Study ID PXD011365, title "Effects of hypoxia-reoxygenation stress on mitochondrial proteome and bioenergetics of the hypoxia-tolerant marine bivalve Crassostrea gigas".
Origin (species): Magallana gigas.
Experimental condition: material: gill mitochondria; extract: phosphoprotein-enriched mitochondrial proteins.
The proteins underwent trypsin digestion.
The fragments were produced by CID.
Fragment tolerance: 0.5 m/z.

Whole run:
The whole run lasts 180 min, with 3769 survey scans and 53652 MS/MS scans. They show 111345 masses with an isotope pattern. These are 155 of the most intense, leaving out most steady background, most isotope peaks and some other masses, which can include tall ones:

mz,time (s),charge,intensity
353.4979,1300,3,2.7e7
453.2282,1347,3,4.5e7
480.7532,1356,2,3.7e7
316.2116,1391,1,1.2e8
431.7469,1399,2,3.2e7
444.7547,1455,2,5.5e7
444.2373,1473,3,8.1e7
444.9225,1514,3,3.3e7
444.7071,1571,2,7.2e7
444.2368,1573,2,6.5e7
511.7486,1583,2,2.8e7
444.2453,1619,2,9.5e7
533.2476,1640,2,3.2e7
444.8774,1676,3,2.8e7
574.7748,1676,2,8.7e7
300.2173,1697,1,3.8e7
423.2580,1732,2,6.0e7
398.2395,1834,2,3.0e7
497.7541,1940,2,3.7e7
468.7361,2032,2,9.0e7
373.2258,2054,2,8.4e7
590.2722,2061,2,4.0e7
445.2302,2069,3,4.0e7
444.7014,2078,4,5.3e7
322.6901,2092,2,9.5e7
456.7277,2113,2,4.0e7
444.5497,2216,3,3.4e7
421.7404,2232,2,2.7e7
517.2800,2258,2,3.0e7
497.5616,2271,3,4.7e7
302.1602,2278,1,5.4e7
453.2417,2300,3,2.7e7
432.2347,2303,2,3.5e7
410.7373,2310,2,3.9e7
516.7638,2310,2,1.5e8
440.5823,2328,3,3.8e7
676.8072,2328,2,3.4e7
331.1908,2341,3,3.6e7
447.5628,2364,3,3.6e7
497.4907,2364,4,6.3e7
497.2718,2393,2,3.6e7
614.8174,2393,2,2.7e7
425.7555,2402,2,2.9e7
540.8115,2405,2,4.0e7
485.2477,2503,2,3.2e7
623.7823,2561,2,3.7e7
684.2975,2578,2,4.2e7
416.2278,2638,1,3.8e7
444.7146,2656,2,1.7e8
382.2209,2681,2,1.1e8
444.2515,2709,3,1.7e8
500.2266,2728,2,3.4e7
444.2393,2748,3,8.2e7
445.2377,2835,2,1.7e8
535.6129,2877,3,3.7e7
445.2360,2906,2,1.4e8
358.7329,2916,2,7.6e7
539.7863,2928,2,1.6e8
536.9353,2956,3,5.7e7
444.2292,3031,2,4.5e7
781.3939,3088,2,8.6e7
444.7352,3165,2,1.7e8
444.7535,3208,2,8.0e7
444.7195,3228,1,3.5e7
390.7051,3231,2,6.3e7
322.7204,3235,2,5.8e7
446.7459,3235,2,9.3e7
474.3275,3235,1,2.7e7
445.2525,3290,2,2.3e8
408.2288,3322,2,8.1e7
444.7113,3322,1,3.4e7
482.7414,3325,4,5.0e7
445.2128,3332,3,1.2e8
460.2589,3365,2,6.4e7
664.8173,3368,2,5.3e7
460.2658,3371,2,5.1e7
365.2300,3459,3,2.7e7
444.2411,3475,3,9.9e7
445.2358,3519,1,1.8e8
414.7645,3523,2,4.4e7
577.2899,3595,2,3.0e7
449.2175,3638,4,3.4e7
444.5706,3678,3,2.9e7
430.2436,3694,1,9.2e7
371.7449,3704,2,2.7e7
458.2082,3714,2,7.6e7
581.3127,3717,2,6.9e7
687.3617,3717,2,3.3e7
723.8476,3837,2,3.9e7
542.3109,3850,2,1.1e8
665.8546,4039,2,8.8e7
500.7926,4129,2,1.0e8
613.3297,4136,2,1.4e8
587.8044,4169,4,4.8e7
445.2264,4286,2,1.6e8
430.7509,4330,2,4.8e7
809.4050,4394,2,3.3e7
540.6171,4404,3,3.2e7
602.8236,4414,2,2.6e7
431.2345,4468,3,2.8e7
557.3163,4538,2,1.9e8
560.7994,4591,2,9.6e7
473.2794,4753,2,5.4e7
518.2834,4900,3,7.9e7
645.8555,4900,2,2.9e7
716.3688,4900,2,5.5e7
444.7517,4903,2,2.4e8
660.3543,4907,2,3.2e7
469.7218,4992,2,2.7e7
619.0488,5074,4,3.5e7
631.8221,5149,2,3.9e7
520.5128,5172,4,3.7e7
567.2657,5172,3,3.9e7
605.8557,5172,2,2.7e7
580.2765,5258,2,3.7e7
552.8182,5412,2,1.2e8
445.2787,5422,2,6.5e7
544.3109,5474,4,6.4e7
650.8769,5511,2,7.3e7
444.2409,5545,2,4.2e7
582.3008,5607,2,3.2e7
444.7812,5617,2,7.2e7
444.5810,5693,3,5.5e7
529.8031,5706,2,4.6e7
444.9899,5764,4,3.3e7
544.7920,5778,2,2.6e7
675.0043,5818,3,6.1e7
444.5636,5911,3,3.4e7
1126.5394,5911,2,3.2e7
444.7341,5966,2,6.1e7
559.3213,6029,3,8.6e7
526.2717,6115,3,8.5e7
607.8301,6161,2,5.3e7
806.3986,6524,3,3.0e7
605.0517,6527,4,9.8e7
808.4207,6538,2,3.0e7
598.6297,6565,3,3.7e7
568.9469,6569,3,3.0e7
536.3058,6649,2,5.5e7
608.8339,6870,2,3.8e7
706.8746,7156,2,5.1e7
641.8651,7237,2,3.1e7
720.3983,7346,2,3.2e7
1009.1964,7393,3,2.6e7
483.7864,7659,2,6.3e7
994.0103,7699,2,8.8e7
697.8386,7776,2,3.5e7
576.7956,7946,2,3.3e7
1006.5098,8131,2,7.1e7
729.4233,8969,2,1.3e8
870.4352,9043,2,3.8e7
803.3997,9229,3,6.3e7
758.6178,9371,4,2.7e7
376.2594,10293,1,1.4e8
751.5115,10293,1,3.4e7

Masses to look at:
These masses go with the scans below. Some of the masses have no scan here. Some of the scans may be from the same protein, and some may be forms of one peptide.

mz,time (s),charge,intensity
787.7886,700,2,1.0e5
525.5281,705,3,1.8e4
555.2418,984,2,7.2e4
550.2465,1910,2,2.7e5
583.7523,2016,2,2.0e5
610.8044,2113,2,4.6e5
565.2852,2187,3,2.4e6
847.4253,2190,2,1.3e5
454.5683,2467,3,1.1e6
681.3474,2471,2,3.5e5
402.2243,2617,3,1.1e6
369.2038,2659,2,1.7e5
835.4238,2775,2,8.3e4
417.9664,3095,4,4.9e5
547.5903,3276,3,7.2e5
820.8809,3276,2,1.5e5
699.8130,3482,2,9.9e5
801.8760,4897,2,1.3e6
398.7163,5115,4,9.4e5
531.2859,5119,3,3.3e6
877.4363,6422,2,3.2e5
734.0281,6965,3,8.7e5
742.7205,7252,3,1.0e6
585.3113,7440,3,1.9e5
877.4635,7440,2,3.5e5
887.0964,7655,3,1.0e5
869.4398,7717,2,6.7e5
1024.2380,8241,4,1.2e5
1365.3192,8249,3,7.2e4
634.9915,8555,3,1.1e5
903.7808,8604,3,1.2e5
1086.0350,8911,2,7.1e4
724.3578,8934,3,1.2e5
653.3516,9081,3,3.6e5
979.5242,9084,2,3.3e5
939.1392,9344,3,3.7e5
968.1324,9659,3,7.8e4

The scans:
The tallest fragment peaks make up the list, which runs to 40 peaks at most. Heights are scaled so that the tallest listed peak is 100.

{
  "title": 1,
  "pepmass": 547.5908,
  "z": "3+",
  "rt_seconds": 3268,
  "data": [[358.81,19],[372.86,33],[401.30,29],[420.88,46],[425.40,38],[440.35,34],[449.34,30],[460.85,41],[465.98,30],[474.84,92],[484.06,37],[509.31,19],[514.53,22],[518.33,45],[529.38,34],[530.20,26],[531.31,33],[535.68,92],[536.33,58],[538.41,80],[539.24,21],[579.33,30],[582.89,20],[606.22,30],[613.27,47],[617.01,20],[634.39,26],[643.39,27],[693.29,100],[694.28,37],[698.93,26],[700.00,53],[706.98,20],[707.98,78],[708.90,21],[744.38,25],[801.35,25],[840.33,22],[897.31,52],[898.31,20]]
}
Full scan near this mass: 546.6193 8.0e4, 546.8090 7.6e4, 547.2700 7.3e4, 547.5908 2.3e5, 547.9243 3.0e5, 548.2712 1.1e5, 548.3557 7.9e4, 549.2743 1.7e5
Call: NKLQEMGFSENESK
Estimated confidence: 99%
Fragment assignments: 372.86 = b6 2+, 401.30 = b7 2+, 420.88 = y7 2+, 449.34 = y8 2+, 474.84 = b8 2+, 509.31 = b9-H2O 2+, 514.53 = y9 2+, 518.33 = b9 2+, 579.33 = y10 2+, 582.89 = b10 2+, 606.22 = y5, 613.27 = b5, 634.39 = y11-H2O 2+, 643.39 = y11 2+, 693.29 = y6, 694.28 = y6 isotope, 700.00 = y12 2+, 744.38 = b6, 801.35 = b7, 840.33 = y7, 897.31 = y8, 898.31 = y8 isotope

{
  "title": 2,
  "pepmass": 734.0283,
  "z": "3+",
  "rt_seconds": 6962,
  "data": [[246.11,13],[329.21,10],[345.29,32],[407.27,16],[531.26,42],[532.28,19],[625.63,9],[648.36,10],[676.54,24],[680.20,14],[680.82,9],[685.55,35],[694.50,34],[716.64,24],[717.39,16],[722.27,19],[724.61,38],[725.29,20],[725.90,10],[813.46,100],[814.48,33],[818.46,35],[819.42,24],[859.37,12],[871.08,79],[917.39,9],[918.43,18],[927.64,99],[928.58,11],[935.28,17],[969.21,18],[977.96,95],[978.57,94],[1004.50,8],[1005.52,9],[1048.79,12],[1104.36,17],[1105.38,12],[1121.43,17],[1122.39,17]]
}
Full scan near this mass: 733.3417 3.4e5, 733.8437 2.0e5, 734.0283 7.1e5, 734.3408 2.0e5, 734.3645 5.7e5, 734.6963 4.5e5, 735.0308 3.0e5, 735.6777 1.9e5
Call: NMTLN(deam)GHVGFDSLPDQLVNK
Estimated confidence: 80%
Fragment assignments: 246.11 = b2, 329.21 = b3-H2O, 407.27 = y7 2+, 685.55 = b13-H2O 2+, 694.50 = b13 2+, 716.64 = y13 2+ or y6, 813.46 = y7, 814.48 = y7 isotope, 871.08 = y16 2+, 918.43 = y17-H2O 2+, 927.64 = y17 2+, 969.21 = y18-H2O 2+, 977.96 = y18 2+

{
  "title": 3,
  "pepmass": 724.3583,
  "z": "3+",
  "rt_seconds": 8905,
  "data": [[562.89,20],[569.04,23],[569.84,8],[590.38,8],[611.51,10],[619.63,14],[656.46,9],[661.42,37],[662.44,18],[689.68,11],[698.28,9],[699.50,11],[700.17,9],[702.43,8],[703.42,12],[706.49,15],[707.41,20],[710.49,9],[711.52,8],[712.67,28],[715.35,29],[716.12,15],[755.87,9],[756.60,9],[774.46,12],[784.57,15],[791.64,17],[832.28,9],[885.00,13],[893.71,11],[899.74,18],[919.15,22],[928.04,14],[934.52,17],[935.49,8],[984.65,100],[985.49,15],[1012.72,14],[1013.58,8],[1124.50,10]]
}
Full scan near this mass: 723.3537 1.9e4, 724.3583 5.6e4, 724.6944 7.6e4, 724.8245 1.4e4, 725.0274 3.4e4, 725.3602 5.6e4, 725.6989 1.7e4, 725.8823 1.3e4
Call: SVAQGFC(cam)FNILC(cam)LGETGIGK
Estimated confidence: 90%
Fragment assignments: 562.89 = b10 2+, 590.38 = b6, 619.63 = b11 2+, 661.42 = y7, 662.44 = y7 isotope, 699.50 = b12 2+, 755.87 = b13 2+, 774.46 = y8, 784.57 = b14 2+, 791.64 = y14 2+, 893.71 = y16 2+, 899.74 = b16 2+, 919.15 = b17-H2O 2+, 928.04 = b17 2+, 934.52 = y9, 935.49 = y9 isotope, 984.65 = b18 2+, 1124.50 = b10

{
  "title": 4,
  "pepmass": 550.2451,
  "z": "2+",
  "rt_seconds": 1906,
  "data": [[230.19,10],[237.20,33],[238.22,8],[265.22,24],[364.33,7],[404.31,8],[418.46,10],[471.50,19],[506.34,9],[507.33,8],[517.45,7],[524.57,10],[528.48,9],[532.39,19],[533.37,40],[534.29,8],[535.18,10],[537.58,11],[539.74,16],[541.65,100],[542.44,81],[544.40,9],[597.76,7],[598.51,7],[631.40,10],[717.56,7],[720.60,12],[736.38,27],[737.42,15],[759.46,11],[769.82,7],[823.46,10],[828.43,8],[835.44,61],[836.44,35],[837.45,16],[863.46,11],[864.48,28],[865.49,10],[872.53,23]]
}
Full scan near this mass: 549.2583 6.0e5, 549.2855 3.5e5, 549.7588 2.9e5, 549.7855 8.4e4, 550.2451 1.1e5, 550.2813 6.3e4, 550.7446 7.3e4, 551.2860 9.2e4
Call: TYVDNSMNR
Estimated confidence: 90%
Fragment assignments: 237.20 = a2, 265.22 = b2, 364.33 = b3, 418.46 = y7 2+, 541.65 = precursor-H2O 2+, 736.38 = y6, 737.42 = y6 isotope, 835.44 = y7, 836.44 = y7 isotope

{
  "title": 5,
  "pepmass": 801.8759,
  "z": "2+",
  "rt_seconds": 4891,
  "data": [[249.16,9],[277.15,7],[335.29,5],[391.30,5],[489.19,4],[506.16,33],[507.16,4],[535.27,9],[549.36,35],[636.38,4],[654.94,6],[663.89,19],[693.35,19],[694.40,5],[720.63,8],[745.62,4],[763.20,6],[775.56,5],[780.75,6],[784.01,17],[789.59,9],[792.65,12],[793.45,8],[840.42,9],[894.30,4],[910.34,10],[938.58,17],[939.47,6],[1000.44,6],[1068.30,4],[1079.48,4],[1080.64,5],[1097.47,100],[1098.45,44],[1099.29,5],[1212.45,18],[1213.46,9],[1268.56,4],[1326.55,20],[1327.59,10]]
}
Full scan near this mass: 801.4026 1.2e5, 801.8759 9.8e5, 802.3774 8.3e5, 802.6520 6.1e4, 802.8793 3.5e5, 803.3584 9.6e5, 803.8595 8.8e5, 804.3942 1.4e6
Call: YLNDPC(cam)FGTSLSTK
Estimated confidence: 99%
Fragment assignments: 249.16 = a2, 277.15 = b2, 335.29 = y3, 391.30 = b3, 489.19 = b4-NH3, 506.16 = b4, 507.16 = b4 isotope, 535.27 = y5, 549.36 = y10 2+, 636.38 = y6, 654.94 = y12-H2O 2+, 663.89 = y12 2+, 693.35 = y7, 694.40 = y7 isotope, 720.63 = y13 2+, 763.20 = b6, 792.65 = precursor-H2O 2+, 840.42 = y8, 910.34 = b7, 1000.44 = y9, 1068.30 = b9, 1079.48 = y10-H2O, 1097.47 = y10, 1098.45 = y10 isotope, 1212.45 = y11, 1213.46 = y11 isotope, 1268.56 = b11, 1326.55 = y12, 1327.59 = y12 isotope

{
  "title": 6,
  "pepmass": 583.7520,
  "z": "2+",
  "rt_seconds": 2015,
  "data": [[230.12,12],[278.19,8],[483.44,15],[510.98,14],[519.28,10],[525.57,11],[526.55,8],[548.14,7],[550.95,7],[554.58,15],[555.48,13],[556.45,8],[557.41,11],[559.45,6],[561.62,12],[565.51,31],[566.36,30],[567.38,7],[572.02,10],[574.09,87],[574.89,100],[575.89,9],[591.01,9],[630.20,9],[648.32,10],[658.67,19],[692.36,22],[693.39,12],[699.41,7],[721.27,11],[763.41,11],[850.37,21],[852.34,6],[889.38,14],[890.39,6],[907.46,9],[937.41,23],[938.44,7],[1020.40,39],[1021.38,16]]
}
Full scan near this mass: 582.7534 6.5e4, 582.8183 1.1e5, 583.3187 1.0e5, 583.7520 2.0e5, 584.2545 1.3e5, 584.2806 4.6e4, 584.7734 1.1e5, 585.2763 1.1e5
Call: NDSSDEKLMQ
Estimated confidence: 99%
Fragment assignments: 230.12 = b2, 278.19 = y2, 519.28 = y4, 574.89 = precursor-H2O 2+, 630.20 = b6-H2O, 648.32 = y5, 763.41 = y6, 850.37 = y7, 889.38 = b8, 890.39 = b8 isotope, 937.41 = y8, 938.44 = y8 isotope, 1020.40 = b9, 1021.38 = b9 isotope

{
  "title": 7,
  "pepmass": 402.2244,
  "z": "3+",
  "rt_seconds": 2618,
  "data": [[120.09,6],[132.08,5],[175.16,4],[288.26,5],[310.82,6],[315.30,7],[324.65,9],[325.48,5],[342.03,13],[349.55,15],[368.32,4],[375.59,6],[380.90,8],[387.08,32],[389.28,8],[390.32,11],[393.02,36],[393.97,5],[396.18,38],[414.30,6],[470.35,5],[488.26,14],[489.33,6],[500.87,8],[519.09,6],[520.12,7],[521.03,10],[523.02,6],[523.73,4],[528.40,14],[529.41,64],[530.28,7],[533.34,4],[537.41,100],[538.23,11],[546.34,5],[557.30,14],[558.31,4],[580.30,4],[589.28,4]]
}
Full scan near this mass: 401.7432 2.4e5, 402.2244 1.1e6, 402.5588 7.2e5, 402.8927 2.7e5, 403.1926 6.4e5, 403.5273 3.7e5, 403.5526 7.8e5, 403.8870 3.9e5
Call: FGKGEESKPLL
Estimated confidence: 99%
Fragment assignments: 132.08 = y1, 324.65 = b6 2+, 342.03 = y3, 368.32 = b7 2+, 390.32 = b4, 396.18 = precursor-H2O 3+, 470.35 = y4, 500.87 = y9 2+, 519.09 = b5, 528.40 = b10-H2O 2+, 529.41 = y10 2+, 537.41 = b10 2+, 557.30 = y5, 558.31 = y5 isotope

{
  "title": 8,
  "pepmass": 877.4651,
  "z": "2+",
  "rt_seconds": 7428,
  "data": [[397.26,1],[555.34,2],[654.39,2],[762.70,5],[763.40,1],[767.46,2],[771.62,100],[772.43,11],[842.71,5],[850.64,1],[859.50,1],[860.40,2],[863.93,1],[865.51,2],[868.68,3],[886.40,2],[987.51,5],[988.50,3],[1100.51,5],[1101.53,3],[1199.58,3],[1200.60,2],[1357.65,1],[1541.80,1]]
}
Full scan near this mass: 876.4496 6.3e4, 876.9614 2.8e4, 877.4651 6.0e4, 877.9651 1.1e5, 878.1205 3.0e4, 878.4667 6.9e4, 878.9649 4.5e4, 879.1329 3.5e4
Call: LVPNMVLTDFQVSYK
Estimated confidence: 99%
Fragment assignments: 397.26 = y3, 555.34 = b5, 654.39 = b6, 767.46 = b7, 771.62 = y13 2+ or y6, 987.51 = y8, 988.50 = y8 isotope, 1100.51 = y9, 1101.53 = y9 isotope, 1199.58 = y10, 1200.60 = y10 isotope, 1357.65 = b12

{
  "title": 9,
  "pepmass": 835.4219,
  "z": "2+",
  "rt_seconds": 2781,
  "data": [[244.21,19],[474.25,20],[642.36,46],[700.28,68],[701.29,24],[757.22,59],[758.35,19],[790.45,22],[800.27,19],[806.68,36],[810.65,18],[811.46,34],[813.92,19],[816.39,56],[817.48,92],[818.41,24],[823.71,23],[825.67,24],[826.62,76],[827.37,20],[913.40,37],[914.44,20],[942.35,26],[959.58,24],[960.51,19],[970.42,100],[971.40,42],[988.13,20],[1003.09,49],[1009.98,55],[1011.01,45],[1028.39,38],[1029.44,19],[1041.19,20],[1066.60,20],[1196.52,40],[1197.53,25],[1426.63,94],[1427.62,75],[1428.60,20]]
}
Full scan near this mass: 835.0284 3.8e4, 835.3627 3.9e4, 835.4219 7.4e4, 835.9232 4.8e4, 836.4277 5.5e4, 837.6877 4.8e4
Call: not identified

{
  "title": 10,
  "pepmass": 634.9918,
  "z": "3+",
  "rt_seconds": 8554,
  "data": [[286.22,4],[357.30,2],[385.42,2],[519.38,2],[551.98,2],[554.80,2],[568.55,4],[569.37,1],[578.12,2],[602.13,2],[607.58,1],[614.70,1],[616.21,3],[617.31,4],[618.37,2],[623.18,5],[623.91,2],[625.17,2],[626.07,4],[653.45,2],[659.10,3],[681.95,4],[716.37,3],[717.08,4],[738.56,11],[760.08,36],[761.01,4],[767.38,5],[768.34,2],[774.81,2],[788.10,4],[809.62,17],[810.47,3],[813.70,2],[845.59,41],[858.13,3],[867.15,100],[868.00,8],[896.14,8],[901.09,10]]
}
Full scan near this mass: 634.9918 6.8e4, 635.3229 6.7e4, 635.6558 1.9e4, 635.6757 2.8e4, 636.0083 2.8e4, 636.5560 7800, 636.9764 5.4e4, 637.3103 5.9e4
Call: GIDVSDITHVVNFDFPK
Estimated confidence: 99%
Fragment assignments: 286.22 = b3, 519.38 = b10 2+, 551.98 = y9 2+, 626.07 = b12 2+, 659.10 = y11 2+, 716.37 = y12 2+, 760.08 = y13 2+, 767.38 = y6, 768.34 = y6 isotope, 809.62 = y14 2+, 867.15 = y15 2+

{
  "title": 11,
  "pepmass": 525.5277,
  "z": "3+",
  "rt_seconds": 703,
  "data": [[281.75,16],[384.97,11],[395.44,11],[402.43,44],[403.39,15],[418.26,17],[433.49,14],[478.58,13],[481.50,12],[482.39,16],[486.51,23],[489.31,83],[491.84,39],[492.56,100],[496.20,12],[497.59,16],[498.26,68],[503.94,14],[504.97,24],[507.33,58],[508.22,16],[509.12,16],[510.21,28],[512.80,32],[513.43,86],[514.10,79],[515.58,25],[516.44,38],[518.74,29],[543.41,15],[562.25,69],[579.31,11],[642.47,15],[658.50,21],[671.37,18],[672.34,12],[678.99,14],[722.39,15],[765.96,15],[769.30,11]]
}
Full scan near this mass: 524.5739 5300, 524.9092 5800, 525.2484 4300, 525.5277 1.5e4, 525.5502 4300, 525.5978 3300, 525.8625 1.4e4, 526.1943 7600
Call: TC(cam)DQC(cam)TSC(cam)PGTC(cam)K
Estimated confidence: 90%
Fragment assignments: 498.26 = b8-H2O 2+, 504.97 = b4, 507.33 = b8 2+, 562.25 = y5, 765.96 = b6

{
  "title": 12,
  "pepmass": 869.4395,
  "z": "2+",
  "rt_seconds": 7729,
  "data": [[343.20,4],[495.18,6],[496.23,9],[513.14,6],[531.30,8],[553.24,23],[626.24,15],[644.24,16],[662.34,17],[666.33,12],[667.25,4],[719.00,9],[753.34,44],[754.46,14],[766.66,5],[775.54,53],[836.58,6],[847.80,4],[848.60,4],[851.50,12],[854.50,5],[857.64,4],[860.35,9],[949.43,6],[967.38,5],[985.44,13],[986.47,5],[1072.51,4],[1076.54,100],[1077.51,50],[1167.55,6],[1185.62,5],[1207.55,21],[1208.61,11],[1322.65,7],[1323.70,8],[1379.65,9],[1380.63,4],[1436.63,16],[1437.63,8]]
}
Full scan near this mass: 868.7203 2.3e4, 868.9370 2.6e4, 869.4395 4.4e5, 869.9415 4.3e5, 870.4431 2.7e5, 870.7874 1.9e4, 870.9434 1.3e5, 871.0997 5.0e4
Call: no peptide assigned

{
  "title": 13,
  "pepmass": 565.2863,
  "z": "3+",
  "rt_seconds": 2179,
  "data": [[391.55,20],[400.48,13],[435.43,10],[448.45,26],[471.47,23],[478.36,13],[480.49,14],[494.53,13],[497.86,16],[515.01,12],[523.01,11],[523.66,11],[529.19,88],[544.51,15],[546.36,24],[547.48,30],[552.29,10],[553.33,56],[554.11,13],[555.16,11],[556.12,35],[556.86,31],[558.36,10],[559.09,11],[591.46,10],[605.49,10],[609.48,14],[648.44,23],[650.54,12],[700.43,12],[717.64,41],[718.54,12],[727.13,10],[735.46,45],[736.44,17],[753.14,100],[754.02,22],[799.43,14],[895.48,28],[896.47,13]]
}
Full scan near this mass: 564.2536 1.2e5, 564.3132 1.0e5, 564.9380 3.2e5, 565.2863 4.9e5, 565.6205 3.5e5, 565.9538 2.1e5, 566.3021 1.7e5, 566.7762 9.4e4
Call: LKDQTNVC(cam)SGLTTEK
Estimated confidence: 99%
Fragment assignments: 400.48 = b7 2+, 448.45 = y8 2+, 471.47 = b8-H2O 2+, 478.36 = y4, 480.49 = b8 2+, 497.86 = y9 2+, 552.29 = b10 2+, 558.36 = a5, 591.46 = y5, 605.49 = y11 2+, 648.44 = y6, 650.54 = b12-H2O 2+, 700.43 = b6, 727.13 = y13 2+, 735.46 = y7, 736.44 = y7 isotope, 799.43 = b7, 895.48 = y8, 896.47 = y8 isotope

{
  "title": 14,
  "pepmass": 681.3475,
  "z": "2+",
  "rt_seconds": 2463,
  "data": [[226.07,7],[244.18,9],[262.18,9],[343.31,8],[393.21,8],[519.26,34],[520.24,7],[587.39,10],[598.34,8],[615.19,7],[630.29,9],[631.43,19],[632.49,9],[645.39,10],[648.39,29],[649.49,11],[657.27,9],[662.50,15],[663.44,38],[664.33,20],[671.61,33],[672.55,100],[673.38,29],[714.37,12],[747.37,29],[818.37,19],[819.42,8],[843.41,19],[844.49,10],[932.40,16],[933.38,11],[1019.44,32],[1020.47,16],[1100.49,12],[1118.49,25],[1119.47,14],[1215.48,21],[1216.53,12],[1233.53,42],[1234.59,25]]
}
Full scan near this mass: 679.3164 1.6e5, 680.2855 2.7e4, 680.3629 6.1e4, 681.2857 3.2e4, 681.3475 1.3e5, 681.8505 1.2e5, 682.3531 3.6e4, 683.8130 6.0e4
Call: KDVSNAVESGLDK
Estimated confidence: 99%
Fragment assignments: 226.07 = b2-H2O, 244.18 = b2, 262.18 = y2, 343.31 = b3, 519.26 = y5, 520.24 = y5 isotope, 598.34 = b6-NH3, 615.19 = b6, 630.29 = y6-H2O, 648.39 = y6, 649.49 = y6 isotope, 672.55 = precursor-H2O 2+, 714.37 = b7, 747.37 = y7, 818.37 = y8, 819.42 = y8 isotope, 843.41 = b8, 844.49 = b8 isotope, 932.40 = y9, 933.38 = y9 isotope, 1019.44 = y10, 1020.47 = y10 isotope, 1100.49 = b11, 1118.49 = y11, 1119.47 = y11 isotope, 1215.48 = b12, 1233.53 = y12, 1234.59 = y12 isotope

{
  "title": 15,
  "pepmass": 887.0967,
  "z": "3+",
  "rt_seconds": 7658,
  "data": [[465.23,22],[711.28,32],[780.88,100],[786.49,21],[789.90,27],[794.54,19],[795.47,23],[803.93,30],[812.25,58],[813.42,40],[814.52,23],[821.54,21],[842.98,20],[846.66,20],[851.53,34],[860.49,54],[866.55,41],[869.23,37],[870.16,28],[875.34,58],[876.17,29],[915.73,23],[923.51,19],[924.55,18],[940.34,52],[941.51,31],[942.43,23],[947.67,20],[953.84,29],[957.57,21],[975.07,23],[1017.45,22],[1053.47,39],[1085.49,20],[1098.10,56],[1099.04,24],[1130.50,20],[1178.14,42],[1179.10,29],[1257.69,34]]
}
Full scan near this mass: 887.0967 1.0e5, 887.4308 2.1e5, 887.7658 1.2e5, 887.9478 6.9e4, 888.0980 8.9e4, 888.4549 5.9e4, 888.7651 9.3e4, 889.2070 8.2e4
Call: TTANFDKPEGLFDGLLQTM(ox)VC(cam)GTK
Estimated confidence: 90%
Fragment assignments: 465.23 = y4, 711.28 = y6, 803.93 = b15 2+, 812.25 = y7, 851.53 = b16-H2O 2+, 860.49 = b16 2+, 875.34 = b8, 876.17 = b8 isotope, 940.34 = y8, 975.07 = b18 2+, 1053.47 = y9, 1098.10 = b20 2+, 1178.14 = b21 2+

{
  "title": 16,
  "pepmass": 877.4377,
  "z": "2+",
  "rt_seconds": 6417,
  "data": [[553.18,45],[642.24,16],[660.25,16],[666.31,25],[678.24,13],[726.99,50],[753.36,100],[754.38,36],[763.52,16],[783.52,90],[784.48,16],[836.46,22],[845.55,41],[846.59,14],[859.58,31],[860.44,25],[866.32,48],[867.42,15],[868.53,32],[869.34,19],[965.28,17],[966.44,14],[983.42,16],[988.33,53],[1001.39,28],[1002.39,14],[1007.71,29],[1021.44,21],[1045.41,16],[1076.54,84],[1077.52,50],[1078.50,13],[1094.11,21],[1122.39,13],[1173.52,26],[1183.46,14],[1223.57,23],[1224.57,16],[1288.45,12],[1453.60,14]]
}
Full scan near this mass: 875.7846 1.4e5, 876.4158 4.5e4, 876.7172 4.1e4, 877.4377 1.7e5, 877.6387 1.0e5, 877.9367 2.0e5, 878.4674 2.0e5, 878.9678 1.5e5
Call: no reliable match

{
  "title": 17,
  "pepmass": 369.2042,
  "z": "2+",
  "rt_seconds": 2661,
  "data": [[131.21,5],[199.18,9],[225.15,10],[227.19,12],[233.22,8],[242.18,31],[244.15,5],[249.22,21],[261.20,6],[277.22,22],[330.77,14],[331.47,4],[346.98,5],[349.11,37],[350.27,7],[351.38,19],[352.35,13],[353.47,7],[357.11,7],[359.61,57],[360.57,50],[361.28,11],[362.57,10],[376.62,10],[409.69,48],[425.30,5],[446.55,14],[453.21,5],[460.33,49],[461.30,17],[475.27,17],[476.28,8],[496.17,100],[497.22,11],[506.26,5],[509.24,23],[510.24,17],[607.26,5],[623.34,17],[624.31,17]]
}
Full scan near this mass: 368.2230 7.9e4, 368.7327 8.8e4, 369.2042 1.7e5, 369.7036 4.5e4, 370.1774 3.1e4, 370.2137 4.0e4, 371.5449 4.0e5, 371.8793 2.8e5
Call: AGLAFMK
Estimated confidence: 85%
Fragment assignments: 242.18 = b3, 261.20 = y2-NH3, 425.30 = y3, 460.33 = b5, 461.30 = b5 isotope, 496.17 = y4, 497.22 = y4 isotope

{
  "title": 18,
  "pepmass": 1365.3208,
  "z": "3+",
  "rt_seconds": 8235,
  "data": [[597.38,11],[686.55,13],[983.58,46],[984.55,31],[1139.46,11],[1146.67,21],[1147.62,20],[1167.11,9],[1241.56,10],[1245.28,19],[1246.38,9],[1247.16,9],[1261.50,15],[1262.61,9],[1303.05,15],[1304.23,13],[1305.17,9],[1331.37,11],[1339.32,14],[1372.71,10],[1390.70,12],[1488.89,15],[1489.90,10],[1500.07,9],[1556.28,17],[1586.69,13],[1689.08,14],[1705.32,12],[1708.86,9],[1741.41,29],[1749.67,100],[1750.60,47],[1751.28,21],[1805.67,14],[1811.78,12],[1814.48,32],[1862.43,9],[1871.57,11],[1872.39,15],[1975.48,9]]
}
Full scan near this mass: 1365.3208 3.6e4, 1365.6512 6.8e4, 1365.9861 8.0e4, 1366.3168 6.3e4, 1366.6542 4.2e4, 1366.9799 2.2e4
Call: LAGILEPNDGTC(cam)HLNGEGYYTEAEVQ(deam)DYPSIGQIIQK
Estimated confidence: 45%
Runners-up: LAGILEPNDGTC(cam)HLN(deam)GEGYYTEAEVQDYPSIGQIIQK, probability 30%
The doubt is over which residue is modified.
Fragment assignments, taking the likeliest candidate: 597.38 = b6, 686.55 = y6, 983.58 = y9, 984.55 = y9 isotope, 1146.67 = y10, 1241.56 = b12, 1245.28 = y22 2+, 1303.05 = b24 2+, 1372.71 = y12-H2O, 1390.70 = y12, 1556.28 = b28 2+, 1586.69 = y28 2+, 1749.67 = y31 2+

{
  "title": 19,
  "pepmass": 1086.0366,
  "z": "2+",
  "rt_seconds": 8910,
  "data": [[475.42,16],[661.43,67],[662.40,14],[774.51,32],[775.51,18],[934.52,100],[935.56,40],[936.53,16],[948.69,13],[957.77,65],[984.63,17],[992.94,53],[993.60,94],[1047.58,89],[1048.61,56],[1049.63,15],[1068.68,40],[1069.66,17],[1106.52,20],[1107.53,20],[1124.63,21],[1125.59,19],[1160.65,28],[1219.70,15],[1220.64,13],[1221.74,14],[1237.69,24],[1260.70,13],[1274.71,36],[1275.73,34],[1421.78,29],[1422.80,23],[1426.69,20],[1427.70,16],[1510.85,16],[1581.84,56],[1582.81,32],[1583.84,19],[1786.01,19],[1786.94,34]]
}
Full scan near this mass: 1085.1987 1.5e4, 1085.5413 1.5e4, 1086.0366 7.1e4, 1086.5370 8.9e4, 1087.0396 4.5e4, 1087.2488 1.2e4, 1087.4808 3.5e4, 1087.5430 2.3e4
Same neutral mass as scan 3, at another charge and at about the same time. The peaks in common include scan 3's b10, y7, y8 and y9.
Call: SVAQGFC(cam)FNILC(cam)LGETGIGK
Estimated confidence: 99%
Fragment assignments: 475.42 = y5, 661.43 = y7, 662.40 = y7 isotope, 774.51 = y8, 775.51 = y8 isotope, 934.52 = y9, 935.56 = y9 isotope, 948.69 = y17-H2O 2+, 957.77 = y17 2+, 992.94 = y18 2+, 1047.58 = y10, 1048.61 = y10 isotope, 1106.52 = b10-H2O, 1124.63 = b10, 1125.59 = b10 isotope, 1160.65 = y11, 1219.70 = b11-H2O, 1237.69 = b11, 1274.71 = y12, 1275.73 = y12 isotope, 1421.78 = y13, 1422.80 = y13 isotope, 1510.85 = b13, 1581.84 = y14, 1582.81 = y14 isotope, 1786.01 = y16

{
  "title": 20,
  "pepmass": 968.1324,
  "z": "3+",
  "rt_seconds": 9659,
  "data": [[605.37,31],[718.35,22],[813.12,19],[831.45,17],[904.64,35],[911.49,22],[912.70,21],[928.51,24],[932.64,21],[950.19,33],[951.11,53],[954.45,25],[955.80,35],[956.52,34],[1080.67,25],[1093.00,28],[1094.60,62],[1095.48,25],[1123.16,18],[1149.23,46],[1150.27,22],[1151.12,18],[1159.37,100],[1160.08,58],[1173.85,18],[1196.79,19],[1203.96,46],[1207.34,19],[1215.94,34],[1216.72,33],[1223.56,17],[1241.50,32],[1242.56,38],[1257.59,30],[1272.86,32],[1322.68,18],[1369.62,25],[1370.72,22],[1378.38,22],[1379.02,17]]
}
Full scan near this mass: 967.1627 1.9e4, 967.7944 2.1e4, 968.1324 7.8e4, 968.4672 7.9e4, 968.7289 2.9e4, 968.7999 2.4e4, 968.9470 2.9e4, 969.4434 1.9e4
Call: EDSWKPIVDYIDAQFDNFLSEELK selected as M+1
Estimated confidence: 50%
Runners-up: EDSWKPIVDYIDAQ(deam)FDNFLSEELK, probability 15%; EDSWKPIVDYIDAQFDN(deam)FLSEELK, probability 10%
Fragment assignments, taking the likeliest candidate: 605.37 = y5, 718.35 = y6, 904.64 = b15 2+, 1094.60 = y9, 1095.48 = y9 isotope, 1149.23 = b19 2+, 1223.56 = y10-H2O, 1241.50 = y10, 1369.62 = y11, 1370.72 = y11 isotope, 1378.38 = b23 2+

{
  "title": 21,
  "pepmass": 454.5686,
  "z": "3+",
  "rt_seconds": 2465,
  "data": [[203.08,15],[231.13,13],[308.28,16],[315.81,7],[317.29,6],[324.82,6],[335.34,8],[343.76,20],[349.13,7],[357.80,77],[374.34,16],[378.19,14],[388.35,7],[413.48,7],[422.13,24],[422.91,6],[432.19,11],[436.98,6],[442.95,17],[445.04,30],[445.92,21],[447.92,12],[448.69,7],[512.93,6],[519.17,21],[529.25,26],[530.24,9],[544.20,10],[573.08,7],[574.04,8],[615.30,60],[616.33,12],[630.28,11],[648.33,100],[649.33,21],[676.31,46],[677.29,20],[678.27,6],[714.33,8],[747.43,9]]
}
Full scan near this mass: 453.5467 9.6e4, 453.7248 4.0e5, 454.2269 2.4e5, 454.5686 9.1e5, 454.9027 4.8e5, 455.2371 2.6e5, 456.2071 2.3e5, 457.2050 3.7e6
Same neutral mass as scan 14, in a different charge state and at about the same time. Recurring here: scan 14's b6, b7, y5, y6 and y7.
Call: KDVSNAVESGLDK
Estimated confidence: 90%
Fragment assignments: 308.28 = b6 2+, 315.81 = y6-H2O 2+, 324.82 = y6 2+, 357.80 = b7 2+, 374.34 = y7 2+, 422.13 = b8 2+, 432.19 = y4, 519.17 = y5, 544.20 = b5, 615.30 = b6, 616.33 = b6 isotope, 630.28 = y6-H2O, 648.33 = y6, 649.33 = y6 isotope, 714.33 = b7, 747.43 = y7

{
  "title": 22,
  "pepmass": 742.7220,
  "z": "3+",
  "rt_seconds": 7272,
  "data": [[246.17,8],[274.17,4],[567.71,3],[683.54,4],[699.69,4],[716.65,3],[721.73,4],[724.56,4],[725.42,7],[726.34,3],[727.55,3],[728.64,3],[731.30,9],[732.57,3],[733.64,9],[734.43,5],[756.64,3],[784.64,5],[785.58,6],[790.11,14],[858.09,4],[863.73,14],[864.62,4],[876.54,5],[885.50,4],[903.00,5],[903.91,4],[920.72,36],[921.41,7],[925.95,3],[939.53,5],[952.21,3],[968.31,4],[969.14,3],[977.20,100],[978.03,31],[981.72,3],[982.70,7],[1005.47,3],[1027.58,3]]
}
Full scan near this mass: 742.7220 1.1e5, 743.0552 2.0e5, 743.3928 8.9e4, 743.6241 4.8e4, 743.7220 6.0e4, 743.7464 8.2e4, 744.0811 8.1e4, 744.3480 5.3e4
Call: C(cam)IINFNVYDSDIGKEVIVK
Estimated confidence: 90%
Fragment assignments: 246.17 = y2, 274.17 = b2, 790.11 = y14 2+, 863.73 = y15 2+, 885.50 = y8, 920.72 = y16 2+, 977.20 = y17 2+

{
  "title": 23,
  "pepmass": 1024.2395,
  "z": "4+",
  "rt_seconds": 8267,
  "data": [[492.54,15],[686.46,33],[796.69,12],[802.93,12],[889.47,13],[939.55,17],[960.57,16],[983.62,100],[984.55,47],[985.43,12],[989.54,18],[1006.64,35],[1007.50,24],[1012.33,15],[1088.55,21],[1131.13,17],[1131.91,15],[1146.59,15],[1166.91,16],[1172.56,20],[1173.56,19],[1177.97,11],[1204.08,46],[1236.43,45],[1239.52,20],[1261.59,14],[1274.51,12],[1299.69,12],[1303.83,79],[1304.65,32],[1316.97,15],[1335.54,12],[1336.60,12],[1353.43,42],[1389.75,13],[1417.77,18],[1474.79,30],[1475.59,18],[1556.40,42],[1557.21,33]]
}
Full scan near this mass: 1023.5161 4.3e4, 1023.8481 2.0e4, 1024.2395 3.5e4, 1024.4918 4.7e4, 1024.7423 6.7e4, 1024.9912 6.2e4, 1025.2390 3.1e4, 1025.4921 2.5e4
Call: LAGILEPNDGTC(cam)HLN(deam)GEGYYTEAEVQDYPSIGQIIQK
Estimated confidence: 50%
Runners-up: LAGILEPN(deam)DGTC(cam)HLNGEGYYTEAEVQDYPSIGQIIQK, probability 10%
The doubt is over which residue is modified.
Fragment assignments, taking the likeliest candidate: 492.54 = y9 2+, 686.46 = y6, 983.62 = y9, 984.55 = y9 isotope, 1006.64 = b19 2+, 1088.55 = b20 2+, 1146.59 = y10, 1166.91 = y31 3+, 1239.52 = b23 2+, 1261.59 = y11, 1303.83 = b24 2+, 1353.43 = b25 2+, 1389.75 = y12, 1474.79 = b27 2+, 1556.40 = b28 2+

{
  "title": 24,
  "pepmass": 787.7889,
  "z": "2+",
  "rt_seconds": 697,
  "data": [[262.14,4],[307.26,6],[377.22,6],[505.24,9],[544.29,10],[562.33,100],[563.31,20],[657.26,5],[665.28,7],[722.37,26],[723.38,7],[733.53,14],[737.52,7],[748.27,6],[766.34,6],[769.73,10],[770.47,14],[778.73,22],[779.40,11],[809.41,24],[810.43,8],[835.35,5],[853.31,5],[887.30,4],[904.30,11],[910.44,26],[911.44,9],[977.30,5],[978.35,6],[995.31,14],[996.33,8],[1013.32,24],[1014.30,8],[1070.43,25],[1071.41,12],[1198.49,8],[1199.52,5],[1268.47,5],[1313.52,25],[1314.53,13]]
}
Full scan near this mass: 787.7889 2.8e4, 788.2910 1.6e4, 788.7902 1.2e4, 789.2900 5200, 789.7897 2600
Same neutral mass as scan 11, in a different charge state and at about the same time. Recurring here: that scan's b4, b6 and y5.
Call: TC(cam)DQC(cam)TSC(cam)PGTC(cam)K
Estimated confidence: 99%
Fragment assignments: 262.14 = b2, 307.26 = y2, 377.22 = b3, 505.24 = b4, 544.29 = y5-H2O, 562.33 = y5, 563.31 = y5 isotope, 657.26 = y11 2+, 665.28 = b5, 722.37 = y6, 723.38 = y6 isotope, 737.52 = y12 2+, 748.27 = b6-H2O, 766.34 = b6, 778.73 = precursor-H2O 2+, 809.41 = y7, 810.43 = y7 isotope, 835.35 = b7-H2O, 853.31 = b7, 910.44 = y8, 911.44 = y8 isotope, 995.31 = b8-H2O, 1013.32 = b8, 1014.30 = b8 isotope, 1070.43 = y9, 1071.41 = y9 isotope, 1198.49 = y10, 1199.52 = y10 isotope, 1268.47 = b11, 1313.52 = y11, 1314.53 = y11 isotope

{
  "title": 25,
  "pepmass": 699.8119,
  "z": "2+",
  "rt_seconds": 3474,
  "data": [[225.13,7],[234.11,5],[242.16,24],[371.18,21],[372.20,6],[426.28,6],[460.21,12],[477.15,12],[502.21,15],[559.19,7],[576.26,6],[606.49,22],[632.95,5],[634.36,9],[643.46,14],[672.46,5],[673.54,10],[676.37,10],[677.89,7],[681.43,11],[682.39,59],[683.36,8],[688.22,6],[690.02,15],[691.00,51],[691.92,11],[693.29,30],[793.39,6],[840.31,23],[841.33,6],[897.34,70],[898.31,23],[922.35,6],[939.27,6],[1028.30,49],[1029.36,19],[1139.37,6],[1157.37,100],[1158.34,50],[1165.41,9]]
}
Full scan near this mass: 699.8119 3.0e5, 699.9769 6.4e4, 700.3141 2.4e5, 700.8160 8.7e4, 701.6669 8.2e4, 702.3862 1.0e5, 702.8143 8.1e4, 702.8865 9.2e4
Compared with scan 1, the neutral mass is about 242.14 Da lighter. The peaks in common include that scan's y6, y7, y8 and y11 2+. Shifted by that mass: that scan's b5 to 371.18 (b3 here), b6 to 502.21 (b4 here), b7 to 559.19 (b5 here).
Call: LQEMGFSENESK
Estimated confidence: 99%
Fragment assignments: 225.13 = b2-NH3, 234.11 = y2, 242.16 = b2, 371.18 = b3, 372.20 = b3 isotope, 460.21 = y4-NH3, 477.15 = y4, 502.21 = b4, 559.19 = b5, 634.36 = y11-H2O 2+, 643.46 = y11 2+, 688.22 = b6-H2O, 691.00 = precursor-H2O 2+, 693.29 = y6, 793.39 = b7, 840.31 = y7, 841.33 = y7 isotope, 897.34 = y8, 898.31 = y8 isotope, 922.35 = b8, 1028.30 = y9, 1029.36 = y9 isotope, 1139.37 = y10-H2O, 1157.37 = y10, 1158.34 = y10 isotope, 1165.41 = b10

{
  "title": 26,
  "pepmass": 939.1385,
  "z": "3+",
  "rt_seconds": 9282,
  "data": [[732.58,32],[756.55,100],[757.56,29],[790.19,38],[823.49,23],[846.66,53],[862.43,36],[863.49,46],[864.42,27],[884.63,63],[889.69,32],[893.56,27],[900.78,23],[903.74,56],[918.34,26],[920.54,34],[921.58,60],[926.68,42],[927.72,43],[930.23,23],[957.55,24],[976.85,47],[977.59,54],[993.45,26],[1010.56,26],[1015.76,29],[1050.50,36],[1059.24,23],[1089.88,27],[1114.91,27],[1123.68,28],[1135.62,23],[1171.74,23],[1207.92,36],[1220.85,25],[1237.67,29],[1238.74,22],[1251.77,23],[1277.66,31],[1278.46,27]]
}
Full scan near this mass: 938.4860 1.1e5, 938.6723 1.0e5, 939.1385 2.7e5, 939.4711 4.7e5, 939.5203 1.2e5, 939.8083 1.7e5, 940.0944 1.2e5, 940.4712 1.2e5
Call: NFPLDLYFLNDPSYTMQPLQASLK
Estimated confidence: 90%
Fragment assignments: 732.58 = y13 2+, 756.55 = y7, 757.56 = y7 isotope, 790.19 = y14 2+, 863.49 = b7, 864.42 = b7 isotope, 884.63 = y8, 903.74 = y16 2+, 957.55 = b16-H2O 2+, 993.45 = b8-NH3, 1010.56 = b8, 1015.76 = y9, 1123.68 = b9, 1135.62 = b19 2+, 1237.67 = b10, 1238.74 = b10 isotope, 1277.66 = y22 2+

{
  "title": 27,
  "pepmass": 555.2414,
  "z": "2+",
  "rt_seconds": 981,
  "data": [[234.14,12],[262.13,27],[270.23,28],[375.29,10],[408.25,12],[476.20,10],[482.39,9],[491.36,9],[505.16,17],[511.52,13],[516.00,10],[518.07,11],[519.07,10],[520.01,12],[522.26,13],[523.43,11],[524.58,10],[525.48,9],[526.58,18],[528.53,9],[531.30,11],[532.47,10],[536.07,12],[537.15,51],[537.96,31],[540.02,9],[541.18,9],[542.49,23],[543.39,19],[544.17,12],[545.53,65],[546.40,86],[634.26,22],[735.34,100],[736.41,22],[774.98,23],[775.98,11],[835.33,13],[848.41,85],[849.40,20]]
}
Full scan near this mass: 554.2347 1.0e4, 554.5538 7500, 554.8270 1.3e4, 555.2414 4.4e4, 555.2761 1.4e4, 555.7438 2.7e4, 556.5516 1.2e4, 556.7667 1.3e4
Call: SC(pam)ITEDDQK
Estimated confidence: 90%
Fragment assignments: 234.14 = a2, 262.13 = b2, 375.29 = b3, 476.20 = b4, 505.16 = y4, 546.40 = precursor-H2O 2+, 634.26 = y5, 735.34 = y6, 736.41 = y6 isotope, 835.33 = b7, 848.41 = y7, 849.40 = y7 isotope

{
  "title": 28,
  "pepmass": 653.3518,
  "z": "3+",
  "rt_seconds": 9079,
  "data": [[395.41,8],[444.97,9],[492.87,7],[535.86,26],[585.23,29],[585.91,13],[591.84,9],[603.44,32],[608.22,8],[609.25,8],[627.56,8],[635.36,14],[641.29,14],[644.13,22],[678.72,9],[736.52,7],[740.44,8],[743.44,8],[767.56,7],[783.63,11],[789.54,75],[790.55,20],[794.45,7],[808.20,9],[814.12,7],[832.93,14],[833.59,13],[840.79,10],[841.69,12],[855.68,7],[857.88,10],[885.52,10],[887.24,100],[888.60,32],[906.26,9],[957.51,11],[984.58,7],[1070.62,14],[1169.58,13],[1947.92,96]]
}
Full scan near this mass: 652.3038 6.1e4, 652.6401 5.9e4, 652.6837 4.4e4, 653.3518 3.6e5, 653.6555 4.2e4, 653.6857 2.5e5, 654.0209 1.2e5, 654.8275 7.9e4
Call: NAPAPEVDYLVWPIVFK
Estimated confidence: 90%
Fragment assignments: 395.41 = y6 2+, 444.97 = y7 2+, 535.86 = b10 2+, 585.23 = b11 2+, 603.44 = y5, 678.72 = b12 2+, 783.63 = b14 2+, 789.54 = y6, 790.55 = y6 isotope, 794.45 = b8, 832.93 = b15 2+, 887.24 = y15 2+, 888.60 = y7, 957.51 = b9, 984.58 = y8-NH3, 1070.62 = b10, 1169.58 = b11

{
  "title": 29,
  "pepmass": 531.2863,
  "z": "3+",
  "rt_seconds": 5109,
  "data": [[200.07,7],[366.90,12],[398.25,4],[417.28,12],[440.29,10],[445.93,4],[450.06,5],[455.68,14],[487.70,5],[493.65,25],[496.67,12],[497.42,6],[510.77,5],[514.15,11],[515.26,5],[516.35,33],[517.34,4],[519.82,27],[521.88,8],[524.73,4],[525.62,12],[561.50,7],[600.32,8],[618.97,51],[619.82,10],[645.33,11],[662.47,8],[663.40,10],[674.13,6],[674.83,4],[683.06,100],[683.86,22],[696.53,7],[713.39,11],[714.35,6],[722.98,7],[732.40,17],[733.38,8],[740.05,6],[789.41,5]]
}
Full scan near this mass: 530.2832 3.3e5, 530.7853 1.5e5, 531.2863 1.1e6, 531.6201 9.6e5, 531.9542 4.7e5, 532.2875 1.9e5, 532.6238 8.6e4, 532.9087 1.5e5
Call: NLKDELFSEVNKR
Estimated confidence: 99%
Fragment assignments: 200.07 = a2, 366.90 = y6 2+, 417.28 = y3, 440.29 = y7 2+, 455.68 = y11 3+, 493.65 = y12 3+, 496.67 = y8 2+, 516.35 = y4, 517.34 = y4 isotope, 525.62 = precursor-H2O 3+, 561.50 = y9 2+, 600.32 = b5, 618.97 = y10 2+, 645.33 = y5, 683.06 = y11 2+, 713.39 = b6, 732.40 = y6, 733.38 = y6 isotope

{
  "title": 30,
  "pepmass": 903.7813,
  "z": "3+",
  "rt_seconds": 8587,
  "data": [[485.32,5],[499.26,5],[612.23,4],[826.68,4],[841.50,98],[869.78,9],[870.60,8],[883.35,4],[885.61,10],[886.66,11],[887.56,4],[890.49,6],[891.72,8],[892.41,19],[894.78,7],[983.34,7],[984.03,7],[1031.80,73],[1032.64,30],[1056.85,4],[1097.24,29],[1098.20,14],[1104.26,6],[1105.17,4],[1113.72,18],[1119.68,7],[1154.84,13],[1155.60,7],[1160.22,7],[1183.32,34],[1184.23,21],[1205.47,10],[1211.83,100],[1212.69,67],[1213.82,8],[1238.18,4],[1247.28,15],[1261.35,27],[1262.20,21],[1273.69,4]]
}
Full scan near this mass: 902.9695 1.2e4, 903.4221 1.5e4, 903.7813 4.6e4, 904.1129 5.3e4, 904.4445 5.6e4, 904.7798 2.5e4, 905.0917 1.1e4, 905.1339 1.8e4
Call: STVGGDMPLLSLGGYEKDAESVLN(deam)GAK
Estimated confidence: 65%
Fragment assignments: 485.32 = y5-H2O, 499.26 = b6-H2O, 826.68 = y16 2+, 841.50 = y25 3+, 869.78 = y17 2+, 983.34 = y19 2+, 1031.80 = y20 2+, 1097.24 = y21 2+, 1104.26 = b22 2+, 1154.84 = y22 2+, 1183.32 = y23 2+, 1211.83 = y24 2+, 1261.35 = y25 2+

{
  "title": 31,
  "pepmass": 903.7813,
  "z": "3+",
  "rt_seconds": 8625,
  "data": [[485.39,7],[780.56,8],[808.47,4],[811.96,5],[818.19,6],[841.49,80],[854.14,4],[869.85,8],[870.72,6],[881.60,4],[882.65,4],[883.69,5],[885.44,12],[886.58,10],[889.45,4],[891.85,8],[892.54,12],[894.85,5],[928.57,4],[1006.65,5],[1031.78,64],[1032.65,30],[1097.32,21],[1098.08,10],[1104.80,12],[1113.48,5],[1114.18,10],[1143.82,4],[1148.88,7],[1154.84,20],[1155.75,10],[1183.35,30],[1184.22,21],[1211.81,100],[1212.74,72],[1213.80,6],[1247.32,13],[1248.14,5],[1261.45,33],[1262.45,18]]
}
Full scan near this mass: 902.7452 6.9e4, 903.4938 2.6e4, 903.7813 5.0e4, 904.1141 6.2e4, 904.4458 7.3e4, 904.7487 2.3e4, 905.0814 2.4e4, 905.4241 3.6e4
Call: STVGGDMPLLSLGGYEKDAESVLN(deam)GAK
Estimated confidence: 75%
Fragment assignments: 485.39 = y5-H2O, 780.56 = b16-H2O 2+, 841.49 = y25 3+, 869.85 = y17 2+, 889.45 = y9, 1031.78 = y20 2+, 1097.32 = y21 2+, 1154.84 = y22 2+, 1183.35 = y23 2+, 1211.81 = y24 2+, 1261.45 = y12 or y25 2+

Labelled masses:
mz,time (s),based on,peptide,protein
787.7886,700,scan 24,TC(cam)DQC(cam)TSC(cam)PGTC(cam)K,Integrin beta (A0A8W8MKN3)
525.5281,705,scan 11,TC(cam)DQC(cam)TSC(cam)PGTC(cam)K,Integrin beta (A0A8W8MKN3)
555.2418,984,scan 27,SC(pam)ITEDDQK,Integrin beta (A0A8W8MKN3)
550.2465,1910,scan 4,TYVDNSMNR,Protein kinase domain-containing protein (A0A8W8K1H9)
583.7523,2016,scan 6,NDSSDEKLMQ,Integrin beta (A0A8W8MKN3)
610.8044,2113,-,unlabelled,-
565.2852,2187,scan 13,LKDQTNVC(cam)SGLTTEK,Integrin beta (A0A8W8MKN3)
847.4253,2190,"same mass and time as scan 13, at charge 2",LKDQTNVC(cam)SGLTTEK,Integrin beta (A0A8W8MKN3)
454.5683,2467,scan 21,KDVSNAVESGLDK,Tetraspanin (A0A8W8I208)
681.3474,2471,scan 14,KDVSNAVESGLDK,Tetraspanin (A0A8W8I208)
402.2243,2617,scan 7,FGKGEESKPLL,Uncharacterized protein (A0A8W8LS96)
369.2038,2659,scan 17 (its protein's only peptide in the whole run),AGLAFMK,Exocyst complex component 2 (K1QJP7) (rests on one peptide)
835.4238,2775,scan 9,unlabelled,-
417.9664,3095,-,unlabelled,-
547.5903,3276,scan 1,NKLQEMGFSENESK,Septin (K1QND2)
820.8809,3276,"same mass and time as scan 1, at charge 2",NKLQEMGFSENESK,Septin (K1QND2)
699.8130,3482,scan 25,LQEMGFSENESK,Septin (K1QND2)
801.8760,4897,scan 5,YLNDPC(cam)FGTSLSTK,Integrin beta (A0A8W8MKN3)
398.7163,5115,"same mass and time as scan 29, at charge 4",NLKDELFSEVNKR,Uncharacterized protein (A0A8W8LS96)
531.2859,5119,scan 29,NLKDELFSEVNKR,Uncharacterized protein (A0A8W8LS96)
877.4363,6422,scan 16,unlabelled,-
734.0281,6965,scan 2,NMTLN(deam)GHVGFDSLPDQLVNK (uncertain),"Septin (K1QND2), if the peptide is right"
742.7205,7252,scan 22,C(cam)IINFNVYDSDIGKEVIVK,Integrin beta (A0A8W8MKN3)
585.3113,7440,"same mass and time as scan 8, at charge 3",LVPNMVLTDFQVSYK,Integrin beta (A0A8W8MKN3)
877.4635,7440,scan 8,LVPNMVLTDFQVSYK,Integrin beta (A0A8W8MKN3)
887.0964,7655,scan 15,TTANFDKPEGLFDGLLQTM(ox)VC(cam)GTK,Integrin beta (A0A8W8MKN3)
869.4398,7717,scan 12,unlabelled,-
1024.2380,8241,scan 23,LAGILEPNDGTC(cam)HLN(deam)GEGYYTEAEVQDYPSIGQIIQK (only a guess),"Integrin beta (A0A8W8MKN3), if the peptide is right"
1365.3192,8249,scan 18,LAGILEPNDGTC(cam)HLNGEGYYTEAEVQ(deam)DYPSIGQIIQK (only a guess),"Integrin beta (A0A8W8MKN3), if the peptide is right"
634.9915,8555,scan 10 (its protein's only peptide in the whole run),GIDVSDITHVVNFDFPK,RNA helicase (K1P9J0) (rests on one peptide)
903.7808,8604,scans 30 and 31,STVGGDMPLLSLGGYEKDAESVLN(deam)GAK (uncertain),"Uncharacterized protein (A0A8W8LS96), if the peptide is right"
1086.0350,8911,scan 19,SVAQGFC(cam)FNILC(cam)LGETGIGK,Septin (K1QND2)
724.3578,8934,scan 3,SVAQGFC(cam)FNILC(cam)LGETGIGK,Septin (K1QND2)
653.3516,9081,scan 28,NAPAPEVDYLVWPIVFK,NEDD4-binding protein 2 (K1QAA9)
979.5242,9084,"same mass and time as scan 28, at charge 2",NAPAPEVDYLVWPIVFK,NEDD4-binding protein 2 (K1QAA9)
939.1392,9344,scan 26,NFPLDLYFLNDPSYTMQPLQASLK,Integrin beta (A0A8W8MKN3)
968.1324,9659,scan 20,EDSWKPIVDYIDAQFDNFLSEELK selected as M+1 (uncertain),"Septin (K1QND2), if the peptide is right"

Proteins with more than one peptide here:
- Scans 1, 3, 19 and 25: 3 peptides of Septin (CGI_10022558, K1QND2, Magallana gigas). These scans cover residues 99-118 and 364-377 of its 475 residues. Scans 2 and 20 may belong here too.
- Scans 5, 6, 8, 11, 13, 15, 22, 24, 26 and 27: 9 peptides of Integrin beta (A0A8W8MKN3, Magallana gigas). These scans cover residues 103-117, 121-144, 183-196, 225-248, 404-418, 617-629, 679-706 and 790-799 of its 799 residues. Scans 18 and 23 may belong here too.
- Scans 7 and 29: 2 peptides of Uncharacterized protein (A0A8W8LS96, Magallana gigas). These scans cover residues 162-174 and 264-274 of its 275 residues. Scans 30 and 31 may belong here too.